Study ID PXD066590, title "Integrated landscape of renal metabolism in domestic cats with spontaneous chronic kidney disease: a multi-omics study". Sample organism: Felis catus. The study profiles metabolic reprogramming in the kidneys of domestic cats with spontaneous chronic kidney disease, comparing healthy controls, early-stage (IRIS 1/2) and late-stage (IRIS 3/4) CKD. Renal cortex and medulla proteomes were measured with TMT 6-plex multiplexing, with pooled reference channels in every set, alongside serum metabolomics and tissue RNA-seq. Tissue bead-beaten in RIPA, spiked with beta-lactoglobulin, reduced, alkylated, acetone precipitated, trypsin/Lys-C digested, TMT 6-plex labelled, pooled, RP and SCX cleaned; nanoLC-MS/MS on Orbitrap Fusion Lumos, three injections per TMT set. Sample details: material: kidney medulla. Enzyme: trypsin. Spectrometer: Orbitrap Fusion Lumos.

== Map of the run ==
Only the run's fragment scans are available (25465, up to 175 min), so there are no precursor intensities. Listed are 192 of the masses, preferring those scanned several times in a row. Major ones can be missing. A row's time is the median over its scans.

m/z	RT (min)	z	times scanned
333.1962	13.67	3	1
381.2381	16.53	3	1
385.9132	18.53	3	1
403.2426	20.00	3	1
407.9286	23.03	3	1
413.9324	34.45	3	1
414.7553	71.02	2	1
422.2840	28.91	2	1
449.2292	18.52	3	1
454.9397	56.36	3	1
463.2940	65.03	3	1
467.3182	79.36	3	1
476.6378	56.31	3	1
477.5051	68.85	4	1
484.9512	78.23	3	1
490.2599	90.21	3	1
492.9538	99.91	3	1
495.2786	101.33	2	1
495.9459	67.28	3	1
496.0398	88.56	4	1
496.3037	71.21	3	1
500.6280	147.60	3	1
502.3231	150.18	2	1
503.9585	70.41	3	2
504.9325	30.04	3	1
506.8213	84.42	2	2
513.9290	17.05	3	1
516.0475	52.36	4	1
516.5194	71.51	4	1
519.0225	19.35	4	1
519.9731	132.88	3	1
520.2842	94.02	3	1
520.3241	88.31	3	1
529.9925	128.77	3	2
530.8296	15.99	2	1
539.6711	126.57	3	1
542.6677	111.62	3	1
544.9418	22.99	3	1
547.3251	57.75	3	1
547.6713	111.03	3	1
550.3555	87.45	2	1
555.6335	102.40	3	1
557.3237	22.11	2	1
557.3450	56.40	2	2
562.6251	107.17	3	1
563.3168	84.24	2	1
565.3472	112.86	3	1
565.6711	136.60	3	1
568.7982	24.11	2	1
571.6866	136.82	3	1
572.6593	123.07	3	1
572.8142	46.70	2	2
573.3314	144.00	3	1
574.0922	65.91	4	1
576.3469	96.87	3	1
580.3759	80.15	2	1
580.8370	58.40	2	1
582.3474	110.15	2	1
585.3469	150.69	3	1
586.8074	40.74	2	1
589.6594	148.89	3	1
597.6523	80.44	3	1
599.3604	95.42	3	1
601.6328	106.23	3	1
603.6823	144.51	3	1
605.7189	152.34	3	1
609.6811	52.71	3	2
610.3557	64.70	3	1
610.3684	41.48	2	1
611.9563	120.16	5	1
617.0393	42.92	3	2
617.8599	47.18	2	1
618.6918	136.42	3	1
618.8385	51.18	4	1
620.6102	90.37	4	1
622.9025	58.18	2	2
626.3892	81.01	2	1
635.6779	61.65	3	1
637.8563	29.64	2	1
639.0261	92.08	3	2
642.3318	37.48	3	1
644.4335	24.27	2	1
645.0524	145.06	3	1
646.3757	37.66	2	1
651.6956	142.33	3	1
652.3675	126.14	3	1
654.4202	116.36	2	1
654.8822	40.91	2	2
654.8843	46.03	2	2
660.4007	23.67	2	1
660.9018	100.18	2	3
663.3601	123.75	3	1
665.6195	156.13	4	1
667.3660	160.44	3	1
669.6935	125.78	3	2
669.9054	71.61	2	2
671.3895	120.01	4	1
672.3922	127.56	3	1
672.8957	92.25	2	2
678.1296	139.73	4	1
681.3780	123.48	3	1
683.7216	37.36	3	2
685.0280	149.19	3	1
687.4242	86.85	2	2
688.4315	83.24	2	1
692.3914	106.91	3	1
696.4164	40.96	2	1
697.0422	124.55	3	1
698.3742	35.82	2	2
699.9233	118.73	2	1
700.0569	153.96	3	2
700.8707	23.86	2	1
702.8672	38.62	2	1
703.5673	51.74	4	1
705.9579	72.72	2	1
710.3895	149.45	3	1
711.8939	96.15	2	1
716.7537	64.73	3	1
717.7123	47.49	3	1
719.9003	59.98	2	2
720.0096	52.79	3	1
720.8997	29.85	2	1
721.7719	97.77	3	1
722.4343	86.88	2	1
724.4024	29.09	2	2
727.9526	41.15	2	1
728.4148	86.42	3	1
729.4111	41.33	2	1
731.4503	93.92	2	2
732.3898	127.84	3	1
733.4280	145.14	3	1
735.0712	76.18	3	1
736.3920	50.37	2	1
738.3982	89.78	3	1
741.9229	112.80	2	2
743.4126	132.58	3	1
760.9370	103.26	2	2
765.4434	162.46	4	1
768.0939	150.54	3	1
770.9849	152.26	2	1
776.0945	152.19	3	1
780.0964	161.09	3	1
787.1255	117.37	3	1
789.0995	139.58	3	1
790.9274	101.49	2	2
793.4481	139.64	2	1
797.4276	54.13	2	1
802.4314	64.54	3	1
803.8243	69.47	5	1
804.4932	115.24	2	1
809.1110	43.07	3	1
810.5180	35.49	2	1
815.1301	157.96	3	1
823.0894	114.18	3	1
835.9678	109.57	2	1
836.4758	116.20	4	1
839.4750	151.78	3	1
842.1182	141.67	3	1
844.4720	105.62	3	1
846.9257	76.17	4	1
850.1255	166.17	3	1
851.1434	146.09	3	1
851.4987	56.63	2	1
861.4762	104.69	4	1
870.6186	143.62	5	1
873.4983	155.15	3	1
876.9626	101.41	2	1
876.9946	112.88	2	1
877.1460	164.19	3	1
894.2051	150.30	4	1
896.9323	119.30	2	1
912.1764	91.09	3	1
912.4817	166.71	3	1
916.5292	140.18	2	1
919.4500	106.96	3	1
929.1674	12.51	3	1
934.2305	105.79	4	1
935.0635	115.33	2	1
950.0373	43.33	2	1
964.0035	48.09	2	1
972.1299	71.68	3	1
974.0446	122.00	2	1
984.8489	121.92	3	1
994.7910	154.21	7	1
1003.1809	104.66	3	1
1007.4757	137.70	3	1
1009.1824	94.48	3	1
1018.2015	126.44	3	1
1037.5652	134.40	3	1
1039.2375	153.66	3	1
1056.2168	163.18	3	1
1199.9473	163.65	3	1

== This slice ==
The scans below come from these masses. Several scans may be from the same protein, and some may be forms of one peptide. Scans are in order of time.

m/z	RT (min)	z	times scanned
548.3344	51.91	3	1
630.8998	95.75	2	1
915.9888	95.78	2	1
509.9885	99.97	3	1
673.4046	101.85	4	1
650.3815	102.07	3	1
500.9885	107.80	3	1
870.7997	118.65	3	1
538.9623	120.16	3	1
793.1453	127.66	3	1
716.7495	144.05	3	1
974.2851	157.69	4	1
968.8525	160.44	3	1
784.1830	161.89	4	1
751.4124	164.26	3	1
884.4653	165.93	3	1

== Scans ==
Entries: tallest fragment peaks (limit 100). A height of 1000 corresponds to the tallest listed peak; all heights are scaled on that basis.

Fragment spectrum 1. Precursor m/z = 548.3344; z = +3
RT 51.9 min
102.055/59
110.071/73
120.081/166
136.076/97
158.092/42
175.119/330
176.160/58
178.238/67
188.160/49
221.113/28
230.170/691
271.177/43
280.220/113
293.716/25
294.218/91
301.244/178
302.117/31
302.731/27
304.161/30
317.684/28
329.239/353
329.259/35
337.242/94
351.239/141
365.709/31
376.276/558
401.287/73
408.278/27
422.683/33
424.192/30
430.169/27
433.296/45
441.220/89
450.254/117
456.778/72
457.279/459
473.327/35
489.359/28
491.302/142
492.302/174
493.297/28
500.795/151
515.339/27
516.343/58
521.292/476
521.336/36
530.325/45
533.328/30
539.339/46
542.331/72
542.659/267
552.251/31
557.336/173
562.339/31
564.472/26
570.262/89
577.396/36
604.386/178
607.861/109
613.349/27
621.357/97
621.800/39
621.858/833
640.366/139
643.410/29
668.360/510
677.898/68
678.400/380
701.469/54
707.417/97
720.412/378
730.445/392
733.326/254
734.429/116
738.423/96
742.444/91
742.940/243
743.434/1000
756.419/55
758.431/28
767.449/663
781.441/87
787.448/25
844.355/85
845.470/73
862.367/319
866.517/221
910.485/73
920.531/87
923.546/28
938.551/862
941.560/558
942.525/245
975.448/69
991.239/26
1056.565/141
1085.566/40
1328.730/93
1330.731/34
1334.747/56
Top candidate: [+229.1629]-K[+229.1629]NPDSLELIR
Estimated probability: 99%
Assignments:
- 102.055: imm(E)
- 158.092: y1-NH3
- 175.119: y1
- 230.170: intact tag
- 271.177: y2-NH3
- 294.218: b1++
- 351.239: b2++
- 401.287: y3
- 457.279: b4++
- 500.795: b5++
- 530.325: y4
- 542.331: p-H2O+++
- 542.659: p-NH3+++
- 557.336: b6++
- 613.349: b7-NH3++
- 621.858: b7++
- 643.410: y5
- 678.400: b8++
- 701.469: b2
- 730.445: y6
- 845.470: y7
- 942.525: y8
- 1056.565: y9
Looks chimeric with: [+229.1629]-GYAFIEYEHER [z=3] - y2 304.161, y3 441.220, b2 450.254, b3 521.292, y4 570.262, b4 668.360, y5 733.326, b5 781.441, y6 862.367, b6 910.485, y7 975.448

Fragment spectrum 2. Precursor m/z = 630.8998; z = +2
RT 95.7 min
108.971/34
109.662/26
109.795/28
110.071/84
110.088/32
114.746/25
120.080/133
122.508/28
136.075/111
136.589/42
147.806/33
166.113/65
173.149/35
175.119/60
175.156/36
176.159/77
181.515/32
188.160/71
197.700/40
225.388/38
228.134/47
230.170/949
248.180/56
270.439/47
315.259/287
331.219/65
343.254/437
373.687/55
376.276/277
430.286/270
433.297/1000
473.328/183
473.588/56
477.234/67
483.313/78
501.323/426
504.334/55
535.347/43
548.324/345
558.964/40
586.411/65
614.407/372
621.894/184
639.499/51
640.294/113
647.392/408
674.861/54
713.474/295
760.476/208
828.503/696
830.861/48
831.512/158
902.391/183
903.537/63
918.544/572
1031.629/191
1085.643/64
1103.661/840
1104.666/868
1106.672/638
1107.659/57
Top candidate: [+229.1629]-LSALAEAK[+229.1629]
Estimated probability: 95%
Assignments:
- 230.170: intact tag
- 315.259: a1
- 343.254: b1
- 376.276: y1
- 430.286: b2
- 473.328: a3
- 483.313: b3-H2O
- 501.323: b3
- 586.411: a4
- 614.407: b4
- 621.894: p-H2O++
- 647.392: y4
- 760.476: y5
- 831.512: y6
- 918.544: y7

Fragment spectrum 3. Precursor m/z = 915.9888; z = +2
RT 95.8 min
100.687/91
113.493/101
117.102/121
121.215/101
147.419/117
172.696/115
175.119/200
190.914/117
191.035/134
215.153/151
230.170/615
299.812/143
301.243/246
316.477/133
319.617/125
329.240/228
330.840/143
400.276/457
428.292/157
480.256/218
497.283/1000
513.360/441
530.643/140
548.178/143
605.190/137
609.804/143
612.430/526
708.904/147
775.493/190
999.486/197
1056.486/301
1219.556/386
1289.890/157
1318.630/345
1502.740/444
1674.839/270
Top candidate: [+229.1629]-VALVYGQMNEPPGAR
Estimated probability: 99%
Assignments:
- 175.119: y1
- 230.170: intact tag
- 301.243: a1
- 329.240: b1
- 400.276: b2
- 480.256: y5-NH3
- 497.283: y5
- 513.360: b3
- 612.430: b4
- 775.493: b5
- 1056.486: y10
- 1219.556: y11
- 1318.630: y12
- 1502.740: y14

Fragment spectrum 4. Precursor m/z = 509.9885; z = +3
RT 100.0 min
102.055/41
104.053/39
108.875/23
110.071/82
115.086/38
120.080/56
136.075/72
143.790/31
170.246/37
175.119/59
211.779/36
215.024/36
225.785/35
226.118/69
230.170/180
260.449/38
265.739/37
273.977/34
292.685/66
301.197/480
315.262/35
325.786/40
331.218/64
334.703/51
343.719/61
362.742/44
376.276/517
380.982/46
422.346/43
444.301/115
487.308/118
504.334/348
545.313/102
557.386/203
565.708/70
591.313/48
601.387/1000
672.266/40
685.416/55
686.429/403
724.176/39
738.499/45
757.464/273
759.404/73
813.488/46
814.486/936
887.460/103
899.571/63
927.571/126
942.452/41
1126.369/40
Top candidate: [+229.1629]-TLIEAGLPQK[+229.1629]
Estimated probability: 99%
Assignments:
- 102.055: imm(E)
- 226.118: internal PQ
- 230.170: intact tag
- 292.685: y3-NH3++
- 301.197: y3++
- 331.218: b1
- 376.276: y1
- 444.301: b2
- 487.308: y2-NH3
- 504.334: y2
- 557.386: b3
- 601.387: y3
- 686.429: b4
- 757.464: b5
- 814.486: b6
- 899.571: a7
- 927.571: b7

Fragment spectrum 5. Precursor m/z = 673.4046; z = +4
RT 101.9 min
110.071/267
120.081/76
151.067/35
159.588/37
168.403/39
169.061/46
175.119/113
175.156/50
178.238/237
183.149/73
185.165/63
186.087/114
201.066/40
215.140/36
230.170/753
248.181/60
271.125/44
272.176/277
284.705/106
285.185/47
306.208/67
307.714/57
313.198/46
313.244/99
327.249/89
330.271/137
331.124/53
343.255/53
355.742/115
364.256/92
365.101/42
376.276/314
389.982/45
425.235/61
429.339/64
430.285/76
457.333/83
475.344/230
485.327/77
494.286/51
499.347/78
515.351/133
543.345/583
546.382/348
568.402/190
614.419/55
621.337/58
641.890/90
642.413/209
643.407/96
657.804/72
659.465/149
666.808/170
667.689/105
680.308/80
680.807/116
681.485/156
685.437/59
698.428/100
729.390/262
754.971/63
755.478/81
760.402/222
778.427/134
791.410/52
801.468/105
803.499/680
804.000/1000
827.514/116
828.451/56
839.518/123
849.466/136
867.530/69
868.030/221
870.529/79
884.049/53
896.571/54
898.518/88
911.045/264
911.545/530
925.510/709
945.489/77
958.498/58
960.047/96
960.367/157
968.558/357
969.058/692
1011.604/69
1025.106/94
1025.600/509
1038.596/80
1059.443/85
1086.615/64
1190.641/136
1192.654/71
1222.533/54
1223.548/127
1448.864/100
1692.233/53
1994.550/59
Top candidate: GQK[+229.1629]VLDSGAPIK[+229.1629]IPVGPETLGR
Estimated probability: 99%
Assignments:
- 169.061: b2-NH3
- 175.119: y1
- 186.087: b2
- 230.170: intact tag
- 272.176: b3++
- 313.198: b4-NH3++
- 331.124: internal DSGA
- 515.351: a3
- 543.345: b3
- 568.402: internal PIK[+229.1629]
- 614.419: a4
- 642.413: b4
- 681.485: internal PIK[+229.1629]I
- 698.428: y11++
- 729.390: y7
- 754.971: y12++
- 755.478: y12++ isotope
- 803.499: y13++
- 804.000: y13++ isotope
- 828.451: y8
- 867.530: y15++
- 870.529: b6
- 911.045: y16++
- 911.545: y16++ isotope
- 925.510: y9
- 960.047: y17-NH3++
- 968.558: y17++
- 969.058: y17++ isotope
- 1025.106: y18++
- 1038.596: y10

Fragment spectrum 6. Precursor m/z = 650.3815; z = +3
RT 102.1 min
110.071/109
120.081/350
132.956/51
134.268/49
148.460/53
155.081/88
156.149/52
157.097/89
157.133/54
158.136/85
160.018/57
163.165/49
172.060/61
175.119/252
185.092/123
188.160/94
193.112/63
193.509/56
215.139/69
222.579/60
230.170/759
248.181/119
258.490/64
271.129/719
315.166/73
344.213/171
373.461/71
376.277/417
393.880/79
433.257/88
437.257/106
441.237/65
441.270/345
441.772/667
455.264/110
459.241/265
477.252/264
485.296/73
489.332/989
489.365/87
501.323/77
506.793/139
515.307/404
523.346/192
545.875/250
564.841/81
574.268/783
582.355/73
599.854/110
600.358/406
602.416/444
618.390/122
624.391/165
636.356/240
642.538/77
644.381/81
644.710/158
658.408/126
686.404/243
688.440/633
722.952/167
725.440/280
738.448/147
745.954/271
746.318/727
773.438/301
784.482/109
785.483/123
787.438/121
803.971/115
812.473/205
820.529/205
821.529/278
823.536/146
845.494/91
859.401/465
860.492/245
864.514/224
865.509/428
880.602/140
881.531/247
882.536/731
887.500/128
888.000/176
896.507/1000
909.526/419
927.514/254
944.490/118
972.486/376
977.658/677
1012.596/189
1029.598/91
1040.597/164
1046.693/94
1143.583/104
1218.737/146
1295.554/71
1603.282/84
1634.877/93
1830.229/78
Top candidate: [+229.1629]-NDN[+0.9840]GDLLPFK[+229.1629]K[+229.1629]
Estimated probability: 98%
Assignments:
- 120.081: imm(F)
- 230.170: intact tag
- 344.213: b1
- 376.277: y1
- 459.241: b2
- 489.332: y4++
- 545.875: y5++
- 574.268: b3
- 602.416: y6++
- 644.381: p-H2O+++
- 644.710: p-NH3+++
- 688.440: y8++
- 745.954: y9++
- 746.318: b5
- 787.438: b10++
- 859.401: b6
- 880.602: y3
- 944.490: a7
- 972.486: b7
- 977.658: y4

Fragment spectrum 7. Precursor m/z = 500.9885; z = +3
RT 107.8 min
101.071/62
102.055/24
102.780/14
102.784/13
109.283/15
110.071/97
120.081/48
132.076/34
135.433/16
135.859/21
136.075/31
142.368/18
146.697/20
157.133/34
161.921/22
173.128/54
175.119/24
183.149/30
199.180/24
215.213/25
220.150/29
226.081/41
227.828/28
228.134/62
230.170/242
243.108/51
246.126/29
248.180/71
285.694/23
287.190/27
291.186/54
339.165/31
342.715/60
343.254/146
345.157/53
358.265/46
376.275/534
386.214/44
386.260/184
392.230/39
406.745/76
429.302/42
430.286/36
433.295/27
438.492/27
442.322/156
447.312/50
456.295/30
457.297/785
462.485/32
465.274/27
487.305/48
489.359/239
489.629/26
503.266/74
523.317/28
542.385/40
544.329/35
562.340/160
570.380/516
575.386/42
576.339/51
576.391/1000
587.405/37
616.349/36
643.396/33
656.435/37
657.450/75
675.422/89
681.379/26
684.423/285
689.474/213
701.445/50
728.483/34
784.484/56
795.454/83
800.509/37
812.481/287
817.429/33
Top candidate: [+229.1629]-GVALNQLSLK[+229.1629]
Estimated probability: 99%
Assignments:
- 101.071: imm(Q)
- 228.134: internal LN
- 230.170: intact tag
- 243.108: internal NQ
- 287.190: b1
- 358.265: a2
- 376.275: y1
- 386.260: b2
- 429.302: a3
- 457.297: b3
- 489.359: y2
- 542.385: a4
- 570.380: b4
- 576.391: y3
- 684.423: b5
- 689.474: y4
- 784.484: a6
- 795.454: b6-NH3
- 800.509: y5-NH3
- 812.481: b6

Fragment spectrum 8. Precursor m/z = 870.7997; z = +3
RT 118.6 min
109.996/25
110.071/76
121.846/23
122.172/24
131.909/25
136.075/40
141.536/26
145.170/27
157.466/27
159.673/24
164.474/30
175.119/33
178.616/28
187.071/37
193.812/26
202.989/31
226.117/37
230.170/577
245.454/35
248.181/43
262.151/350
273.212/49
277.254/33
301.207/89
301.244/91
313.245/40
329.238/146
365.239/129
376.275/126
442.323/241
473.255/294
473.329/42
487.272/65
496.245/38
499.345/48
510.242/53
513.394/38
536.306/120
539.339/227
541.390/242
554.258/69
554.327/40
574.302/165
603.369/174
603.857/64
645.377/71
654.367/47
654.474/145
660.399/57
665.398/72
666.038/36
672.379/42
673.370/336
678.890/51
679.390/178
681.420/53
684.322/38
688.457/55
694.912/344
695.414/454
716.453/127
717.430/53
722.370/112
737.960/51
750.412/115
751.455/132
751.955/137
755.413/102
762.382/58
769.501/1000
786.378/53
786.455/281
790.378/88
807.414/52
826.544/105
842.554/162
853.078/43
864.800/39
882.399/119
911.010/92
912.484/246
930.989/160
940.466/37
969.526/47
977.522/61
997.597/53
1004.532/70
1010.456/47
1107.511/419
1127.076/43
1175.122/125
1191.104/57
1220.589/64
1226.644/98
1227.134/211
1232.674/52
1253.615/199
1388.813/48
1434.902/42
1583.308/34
Top candidate: [+229.1629]-AADSSEPLK[+229.1629]PYQDFIIDSR
Estimated probability: 99%
Assignments:
- 136.075: imm(Y)
- 175.119: y1
- 230.170: intact tag
- 262.151: y2
- 273.212: a1
- 301.207: b1
- 487.272: b3
- 574.302: b4
- 679.390: b9++
- 750.412: y6
- 762.382: a6
- 790.378: b6
- 864.800: p-H2O+++
- 911.010: y13++
- 930.989: b13++
- 1004.532: b14++
- 1175.122: b17++
- 1253.615: y10

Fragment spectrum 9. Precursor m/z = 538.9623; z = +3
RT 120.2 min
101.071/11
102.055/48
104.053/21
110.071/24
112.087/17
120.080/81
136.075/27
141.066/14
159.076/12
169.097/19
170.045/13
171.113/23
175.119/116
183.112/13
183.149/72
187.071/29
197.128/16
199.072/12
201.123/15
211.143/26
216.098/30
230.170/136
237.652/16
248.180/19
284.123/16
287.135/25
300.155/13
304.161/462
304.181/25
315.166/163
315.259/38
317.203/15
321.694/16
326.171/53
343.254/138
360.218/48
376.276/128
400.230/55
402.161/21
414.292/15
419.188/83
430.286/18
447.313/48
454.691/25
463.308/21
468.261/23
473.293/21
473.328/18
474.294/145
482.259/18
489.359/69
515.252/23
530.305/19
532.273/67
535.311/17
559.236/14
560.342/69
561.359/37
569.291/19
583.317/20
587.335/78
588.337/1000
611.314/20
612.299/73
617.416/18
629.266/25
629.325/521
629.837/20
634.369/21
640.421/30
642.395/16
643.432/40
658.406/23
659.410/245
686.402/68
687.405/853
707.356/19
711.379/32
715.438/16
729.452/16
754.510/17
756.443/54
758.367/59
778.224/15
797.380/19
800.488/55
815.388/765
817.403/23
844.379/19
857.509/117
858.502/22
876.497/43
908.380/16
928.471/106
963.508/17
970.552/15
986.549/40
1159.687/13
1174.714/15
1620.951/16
Top candidate: [+229.1629]-IMNVIGEPIDER
Estimated probability: 99%
Assignments:
- 102.055: imm(E)
- 104.053: imm(M)
- 112.087: imm(R-NH3)
- 159.076: internal GE-CO
- 171.113: internal IG
- 175.119: y1
- 183.149: internal PI-CO
- 187.071: internal GE
- 211.143: internal PI
- 230.170: intact tag
- 284.123: internal GEP
- 287.135: y2-NH3
- 300.155: internal IGE
- 304.161: y2
- 315.166: y5++
- 315.259: a1
- 326.171: internal PID
- 343.254: b1
- 402.161: y3-NH3
- 419.188: y3
- 474.294: b2
- 532.273: y4
- 560.342: a3
- 588.337: b3
- 611.314: y5-H2O
- 612.299: y5-NH3
- 629.325: y5
- 659.410: a4
- 687.405: b4
- 758.367: y6
- 797.380: y7-H2O
- 800.488: b5
- 815.388: y7
- 857.509: b6
- 928.471: y8
- 986.549: b7

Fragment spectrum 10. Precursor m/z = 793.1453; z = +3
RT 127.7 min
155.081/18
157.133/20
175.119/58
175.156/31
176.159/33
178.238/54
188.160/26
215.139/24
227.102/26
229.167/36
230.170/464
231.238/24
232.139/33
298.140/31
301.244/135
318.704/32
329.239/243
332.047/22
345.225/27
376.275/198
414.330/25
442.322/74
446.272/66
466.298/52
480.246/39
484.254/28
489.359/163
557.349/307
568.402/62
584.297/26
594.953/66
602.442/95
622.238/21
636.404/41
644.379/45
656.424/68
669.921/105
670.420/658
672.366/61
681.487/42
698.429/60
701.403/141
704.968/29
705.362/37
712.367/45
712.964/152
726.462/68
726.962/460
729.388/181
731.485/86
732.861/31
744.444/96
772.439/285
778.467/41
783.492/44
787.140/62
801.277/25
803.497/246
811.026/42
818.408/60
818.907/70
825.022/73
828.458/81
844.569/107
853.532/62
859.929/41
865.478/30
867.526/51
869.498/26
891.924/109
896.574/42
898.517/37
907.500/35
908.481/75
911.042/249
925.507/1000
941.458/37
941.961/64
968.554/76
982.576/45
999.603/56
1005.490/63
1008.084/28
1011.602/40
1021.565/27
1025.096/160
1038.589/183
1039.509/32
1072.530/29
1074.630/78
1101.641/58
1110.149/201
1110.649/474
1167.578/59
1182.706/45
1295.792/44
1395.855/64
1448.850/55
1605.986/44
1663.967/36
Compared with scan 5, this peptide measures about 313.18 Da lighter. The peaks in common include that scan's y9, y10, y11++, y13++, y15++, y16++, y17++ and y18++. Moved by the same mass: scan 5's b4 to 329.239 (b1 here), b6 to 557.349 (b3 here).
Top candidate: [+229.1629]-VLDSGAPIK[+229.1629]IPVGPETLGR
Estimated probability: 99%
Assignments:
- 155.081: internal GP
- 175.119: y1
- 215.139: internal TL
- 227.102: internal PE
- 230.170: intact tag
- 232.139: y2
- 301.244: a1
- 329.239: b1
- 345.225: y3
- 414.330: a2
- 442.322: b2
- 446.272: y4
- 480.246: internal PVGPE
- 557.349: b3
- 568.402: internal PIK[+229.1629]
- 644.379: b4
- 670.420: b9++
- 672.366: y6
- 681.487: internal PIK[+229.1629]I
- 698.429: y11++
- 701.403: b5
- 712.367: y7-NH3
- 726.962: b10++
- 729.388: y7
- 744.444: a6
- 772.439: b6
- 787.140: p-H2O+++
- 803.497: y13++
- 825.022: b12++
- 828.458: y8
- 853.532: b13++
- 867.526: y15++
- 869.498: b7
- 907.500: y9-H2O
- 908.481: y9-NH3
- 911.042: y16++
- 925.507: y9
- 968.554: y17++
- 982.576: b8
- 1021.565: y10-NH3
- 1025.096: y18++
- 1038.589: y10
- 1395.855: y11
- 1605.986: y13

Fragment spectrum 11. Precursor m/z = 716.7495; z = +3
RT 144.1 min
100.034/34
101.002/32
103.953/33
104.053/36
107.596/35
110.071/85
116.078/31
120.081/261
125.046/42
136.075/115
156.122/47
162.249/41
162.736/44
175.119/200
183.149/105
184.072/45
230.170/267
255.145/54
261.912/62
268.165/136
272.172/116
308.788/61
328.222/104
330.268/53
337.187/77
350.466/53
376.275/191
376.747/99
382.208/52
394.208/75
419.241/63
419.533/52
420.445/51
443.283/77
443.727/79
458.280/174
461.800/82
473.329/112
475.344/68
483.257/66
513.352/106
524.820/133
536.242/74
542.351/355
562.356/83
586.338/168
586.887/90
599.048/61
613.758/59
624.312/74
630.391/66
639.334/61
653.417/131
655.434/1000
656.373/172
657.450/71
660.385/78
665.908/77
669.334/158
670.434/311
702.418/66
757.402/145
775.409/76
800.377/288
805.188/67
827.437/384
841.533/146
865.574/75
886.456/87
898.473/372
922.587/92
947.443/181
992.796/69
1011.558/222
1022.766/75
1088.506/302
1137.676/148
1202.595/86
Top candidate: [+229.1629]-VNVLPLGSGAIAGNPLGVDR
Estimated probability: 99%
Assignments:
- 175.119: y1
- 230.170: intact tag
- 268.165: internal PLG
- 382.208: internal GNPL
- 443.283: b2
- 483.257: internal PLGSGA
- 542.351: b3
- 655.434: b4
- 656.373: y6
- 827.437: y8
- 865.574: b6
- 898.473: y9
- 922.587: b7
- 1011.558: y10
- 1137.676: b10

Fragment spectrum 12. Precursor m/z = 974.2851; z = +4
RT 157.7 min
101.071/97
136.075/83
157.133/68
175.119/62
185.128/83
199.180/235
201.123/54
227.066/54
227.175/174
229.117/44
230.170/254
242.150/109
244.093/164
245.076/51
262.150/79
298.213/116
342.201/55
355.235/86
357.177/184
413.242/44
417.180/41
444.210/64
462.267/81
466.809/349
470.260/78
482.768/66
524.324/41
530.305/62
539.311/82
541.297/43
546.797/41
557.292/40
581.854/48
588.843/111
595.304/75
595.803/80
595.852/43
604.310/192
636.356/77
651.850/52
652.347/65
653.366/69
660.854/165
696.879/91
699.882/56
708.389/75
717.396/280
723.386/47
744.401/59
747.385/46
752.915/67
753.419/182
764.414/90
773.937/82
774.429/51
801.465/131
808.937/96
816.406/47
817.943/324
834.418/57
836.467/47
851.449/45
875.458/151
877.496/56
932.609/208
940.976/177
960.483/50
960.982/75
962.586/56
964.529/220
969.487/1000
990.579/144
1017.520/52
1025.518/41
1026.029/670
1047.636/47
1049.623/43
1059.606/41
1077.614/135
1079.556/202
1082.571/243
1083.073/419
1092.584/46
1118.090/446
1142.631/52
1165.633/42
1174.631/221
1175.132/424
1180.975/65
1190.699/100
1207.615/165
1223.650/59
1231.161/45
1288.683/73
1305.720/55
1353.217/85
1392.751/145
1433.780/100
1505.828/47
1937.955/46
Top candidate: ILQDYK[+229.1629]SLQDIIAILGMDELSEEDK[+229.1629]LTVSR
Estimated probability: 99%
Assignments:
- 101.071: imm(Q)
- 136.075: imm(Y)
- 157.133: internal IA-CO
- 175.119: y1
- 185.128: internal IA
- 199.180: a2
- 201.123: internal SL
- 227.066: internal DE-H2O
- 227.175: b2
- 229.117: internal DI
- 230.170: intact tag
- 242.150: internal LQ
- 244.093: internal QD
- 245.076: internal DE
- 262.150: y2
- 298.213: internal IIA
- 342.201: internal DII
- 355.235: b3
- 357.177: internal LQD
- 413.242: internal DIIA
- 417.180: internal LGMD
- 444.210: internal SLQD
- 462.267: y4
- 466.809: y6++
- 470.260: b4
- 524.324: y7++
- 530.305: b7-H2O++
- 539.311: b7++
- 588.843: y8++
- 595.852: b8++
- 636.356: internal DYK[+229.1629]
- 653.366: y9++
- 696.879: y10++
- 708.389: b10-H2O++
- 717.396: b10++
- 723.386: internal DYK[+229.1629]S
- 753.419: y11++
- 764.414: internal QDYK[+229.1629]
- 773.937: b11++
- 808.937: y12-H2O++
- 817.943: y12++
- 875.458: y13++
- 932.609: y6
- 940.976: y14++
- 960.483: y15-H2O++
- 960.982: y15-NH3++
- 962.586: a6
- 969.487: y15++
- 990.579: b6
- 1017.520: y16-NH3++
- 1026.029: y16++
- 1047.636: y7
- 1049.623: a7
- 1059.606: b7-H2O
- 1077.614: b7
- 1082.571: y17++
- 1083.073: y17++ isotope
- 1118.090: y18++
- 1165.633: y19-H2O++
- 1174.631: y19++
- 1175.132: y19++ isotope
- 1190.699: b8
- 1288.683: y21++
- 1305.720: y9
- 1392.751: y10
- 1433.780: b10
- 1505.828: y11
- 1937.955: y15

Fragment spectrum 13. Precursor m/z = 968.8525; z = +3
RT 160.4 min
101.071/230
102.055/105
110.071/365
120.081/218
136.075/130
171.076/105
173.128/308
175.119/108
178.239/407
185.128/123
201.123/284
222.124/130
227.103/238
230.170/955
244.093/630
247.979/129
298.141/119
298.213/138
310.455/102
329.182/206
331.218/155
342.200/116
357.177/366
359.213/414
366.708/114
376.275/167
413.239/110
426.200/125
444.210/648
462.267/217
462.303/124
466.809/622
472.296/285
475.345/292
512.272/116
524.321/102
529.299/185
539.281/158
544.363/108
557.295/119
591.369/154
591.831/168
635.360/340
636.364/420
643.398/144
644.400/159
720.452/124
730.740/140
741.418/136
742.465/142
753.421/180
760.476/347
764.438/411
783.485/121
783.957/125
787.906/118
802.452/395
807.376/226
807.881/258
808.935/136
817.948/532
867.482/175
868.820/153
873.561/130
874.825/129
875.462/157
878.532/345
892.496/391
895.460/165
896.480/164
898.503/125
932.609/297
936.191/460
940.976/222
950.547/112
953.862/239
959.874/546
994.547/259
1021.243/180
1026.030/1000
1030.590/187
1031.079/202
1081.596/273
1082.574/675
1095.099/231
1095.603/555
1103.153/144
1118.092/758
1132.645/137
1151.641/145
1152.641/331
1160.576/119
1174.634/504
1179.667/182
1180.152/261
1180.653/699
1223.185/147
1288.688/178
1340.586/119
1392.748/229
Against scan 12, the neutral mass is about 989.58 Da lighter. Shared peaks include scan 12's y12++, y13++, y14++, y16++, y17++, y18++, y19++ and y21++. Shifted by that mass: scan 12's b8 to 201.123 (b2 here), b10 to 444.210 (b4 here).
Top candidate: SLQDIIAILGMDELSEEDK[+229.1629]LTVSR
Estimated probability: 99%
Assignments:
- 101.071: imm(Q)
- 102.055: imm(E)
- 173.128: a2
- 175.119: y1
- 201.123: b2
- 230.170: intact tag
- 298.213: internal IIA
- 329.182: b3
- 342.200: internal DII
- 357.177: internal LQD
- 413.239: internal DIIA
- 426.200: b4-H2O
- 444.210: b4
- 462.267: y4
- 466.809: y6++
- 524.321: y7++
- 529.299: a5
- 539.281: b5-H2O
- 557.295: b5
- 741.418: b7
- 753.421: y11++
- 808.935: y12-H2O++
- 817.948: y12++
- 875.462: y13++
- 932.609: y6
- 940.976: y14++
- 1026.030: y16++
- 1082.574: y17++
- 1118.092: y18++
- 1174.634: y19++
- 1288.688: y21++
- 1392.748: y10

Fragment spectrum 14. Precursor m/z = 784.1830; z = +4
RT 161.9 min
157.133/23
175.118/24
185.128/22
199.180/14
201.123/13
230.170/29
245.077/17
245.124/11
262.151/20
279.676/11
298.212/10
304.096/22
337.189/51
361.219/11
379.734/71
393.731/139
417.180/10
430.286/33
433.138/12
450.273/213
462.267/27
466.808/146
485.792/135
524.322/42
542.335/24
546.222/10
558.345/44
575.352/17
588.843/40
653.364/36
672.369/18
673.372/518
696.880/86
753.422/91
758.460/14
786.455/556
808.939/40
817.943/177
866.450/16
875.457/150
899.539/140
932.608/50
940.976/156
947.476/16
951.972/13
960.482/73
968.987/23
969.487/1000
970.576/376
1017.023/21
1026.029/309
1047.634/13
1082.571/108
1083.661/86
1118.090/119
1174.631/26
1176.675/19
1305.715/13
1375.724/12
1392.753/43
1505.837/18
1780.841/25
Against scan 13, the neutral mass is about 229.17 Da heavier. Shared peaks include scan 13's y11++, y12++, y13++, y14++, y16++, y17++, y18++ and y19++. Shifted by that mass: that scan's b2 to 430.286, b3 to 558.345, b4 to 673.372, b5 to 786.455, b7 to 970.576.
Top candidate: [+229.1629]-SLQDIIAILGMDELSEEDK[+229.1629]LTVSR
Estimated probability: 99%
Assignments:
- 157.133: internal IA-CO
- 175.118: y1
- 185.128: internal IA
- 201.123: internal LS
- 230.170: intact tag
- 245.077: internal DE
- 245.124: y2-NH3
- 262.151: y2
- 298.212: internal IIA
- 304.096: internal GMD
- 361.219: y3
- 417.180: internal LGMD
- 430.286: b2
- 433.138: internal GMDE
- 462.267: y4
- 466.808: y6++
- 524.322: y7++
- 558.345: b3
- 575.352: y5
- 588.843: y8++
- 653.364: y9++
- 673.372: b4
- 696.880: y10++
- 753.422: y11++
- 758.460: a5
- 786.455: b5
- 808.939: y12-H2O++
- 817.943: y12++
- 866.450: y13-H2O++
- 875.457: y13++
- 899.539: b6
- 932.608: y6
- 940.976: y14++
- 960.482: y15-H2O++
- 969.487: y15++
- 970.576: b7
- 1017.023: y16-H2O++
- 1026.029: y16++
- 1047.634: y7
- 1082.571: y17++
- 1083.661: b8
- 1118.090: y18++
- 1174.631: y19++
- 1176.675: y8
- 1305.715: y9
- 1375.724: y10-NH3
- 1392.753: y10
- 1505.837: y11

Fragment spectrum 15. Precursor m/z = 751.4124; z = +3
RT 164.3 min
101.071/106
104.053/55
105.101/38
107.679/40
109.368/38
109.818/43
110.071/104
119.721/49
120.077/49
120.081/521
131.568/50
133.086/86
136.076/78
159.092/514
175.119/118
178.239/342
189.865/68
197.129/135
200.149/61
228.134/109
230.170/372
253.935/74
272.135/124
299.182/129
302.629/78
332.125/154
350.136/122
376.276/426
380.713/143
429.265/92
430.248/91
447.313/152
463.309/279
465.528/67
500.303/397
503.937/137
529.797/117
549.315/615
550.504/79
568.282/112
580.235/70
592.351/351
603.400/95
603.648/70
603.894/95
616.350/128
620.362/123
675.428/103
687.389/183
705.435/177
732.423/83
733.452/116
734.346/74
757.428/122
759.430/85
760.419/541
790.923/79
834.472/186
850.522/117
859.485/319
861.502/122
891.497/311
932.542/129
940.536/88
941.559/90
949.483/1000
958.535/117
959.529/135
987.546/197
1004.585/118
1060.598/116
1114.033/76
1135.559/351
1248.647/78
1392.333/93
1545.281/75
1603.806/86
Top candidate: [+229.1629]-LSGEAFDWLLGEIESK[+229.1629]
Estimated probability: 99%
Assignments:
- 120.081: imm(F)
- 159.092: imm(W)
- 230.170: intact tag
- 376.276: y1
- 463.309: y2
- 592.351: y3
- 616.350: b4
- 687.389: b5
- 705.435: y4
- 891.497: y6
- 949.483: b7
- 1004.585: y7
- 1135.559: b8
- 1248.647: b9

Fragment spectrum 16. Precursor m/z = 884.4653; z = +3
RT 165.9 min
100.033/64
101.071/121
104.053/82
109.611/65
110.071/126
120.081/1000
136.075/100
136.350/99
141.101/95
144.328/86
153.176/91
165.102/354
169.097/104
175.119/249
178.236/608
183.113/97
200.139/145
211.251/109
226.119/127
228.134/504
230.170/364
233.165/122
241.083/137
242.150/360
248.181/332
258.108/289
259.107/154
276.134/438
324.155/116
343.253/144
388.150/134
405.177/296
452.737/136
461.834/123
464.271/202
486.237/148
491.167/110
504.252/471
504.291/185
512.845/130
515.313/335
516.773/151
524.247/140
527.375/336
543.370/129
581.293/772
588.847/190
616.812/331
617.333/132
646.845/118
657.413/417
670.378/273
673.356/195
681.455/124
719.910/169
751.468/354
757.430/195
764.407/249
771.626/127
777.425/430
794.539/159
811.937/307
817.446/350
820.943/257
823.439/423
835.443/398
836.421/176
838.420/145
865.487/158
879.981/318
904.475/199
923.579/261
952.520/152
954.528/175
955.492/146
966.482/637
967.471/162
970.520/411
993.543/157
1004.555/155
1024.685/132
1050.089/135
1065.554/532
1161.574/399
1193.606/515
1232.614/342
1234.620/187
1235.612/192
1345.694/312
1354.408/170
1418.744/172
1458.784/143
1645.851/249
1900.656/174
Top candidate: [+229.1629]-ISLNC[+57.0215]SQEALLQVMAFLSQNR
Estimated probability: 99%
Assignments:
- 101.071: imm(Q)
- 104.053: imm(M)
- 120.081: imm(F)
- 175.119: y1
- 230.170: intact tag
- 343.253: b1
- 486.237: y4-H2O
- 504.252: y4
- 543.370: b3
- 617.333: y5
- 657.413: b4
- 764.407: y6
- 817.446: b5
- 835.443: y7
- 904.475: b6
- 966.482: y8
- 1065.554: y9
- 1161.574: b8
- 1193.606: y10
- 1232.614: b9
- 1345.694: b10
- 1458.784: b11

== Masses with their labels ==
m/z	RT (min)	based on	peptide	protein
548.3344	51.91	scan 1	[+229.1629]-K[+229.1629]NPDSLELIR	ASL
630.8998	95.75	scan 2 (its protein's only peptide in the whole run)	[+229.1629]-LSALAEAK[+229.1629]	MCM10 (rests on one peptide)
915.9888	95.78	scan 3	[+229.1629]-VALVYGQMNEPPGAR	ATP5F1B
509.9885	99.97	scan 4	[+229.1629]-TLIEAGLPQK[+229.1629]	HNRNPR
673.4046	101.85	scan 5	GQK[+229.1629]VLDSGAPIK[+229.1629]IPVGPETLGR	ATP5F1B
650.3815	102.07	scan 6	[+229.1629]-NDN[+0.9840]GDLLPFK[+229.1629]K[+229.1629]	AGPAT2
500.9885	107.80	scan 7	[+229.1629]-GVALNQLSLK[+229.1629]	ASL
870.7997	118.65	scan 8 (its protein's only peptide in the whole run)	[+229.1629]-AADSSEPLK[+229.1629]PYQDFIIDSR	TRNT1 (rests on one peptide)
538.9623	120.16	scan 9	[+229.1629]-IMNVIGEPIDER	ATP5F1B
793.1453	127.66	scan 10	[+229.1629]-VLDSGAPIK[+229.1629]IPVGPETLGR	ATP5F1B
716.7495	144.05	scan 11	[+229.1629]-VNVLPLGSGAIAGNPLGVDR	ASL
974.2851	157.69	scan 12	ILQDYK[+229.1629]SLQDIIAILGMDELSEEDK[+229.1629]LTVSR	ATP5F1B
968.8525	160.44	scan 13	SLQDIIAILGMDELSEEDK[+229.1629]LTVSR	ATP5F1B
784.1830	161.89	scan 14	[+229.1629]-SLQDIIAILGMDELSEEDK[+229.1629]LTVSR	ATP5F1B
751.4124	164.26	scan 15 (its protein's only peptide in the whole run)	[+229.1629]-LSGEAFDWLLGEIESK[+229.1629]	POLR2A (rests on one peptide)
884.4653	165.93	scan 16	[+229.1629]-ISLNC[+57.0215]SQEALLQVMAFLSQNR	NIF3L1

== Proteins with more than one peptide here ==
- Scans 1, 7 and 11: 3 peptides of Argininosuccinate lyase (ASL, A0ABI7XXS6). These scans cover residues 194-213, 288-297 and 402-411 of its 477 residues.
- Scans 3, 5, 9, 10, 12, 13 and 14: 6 peptides of ATP synthase subunit beta (ATP5F1B, A0ABI7XJT4). These scans cover residues 122-155, 265-279 and 427-456 of its 528 residues.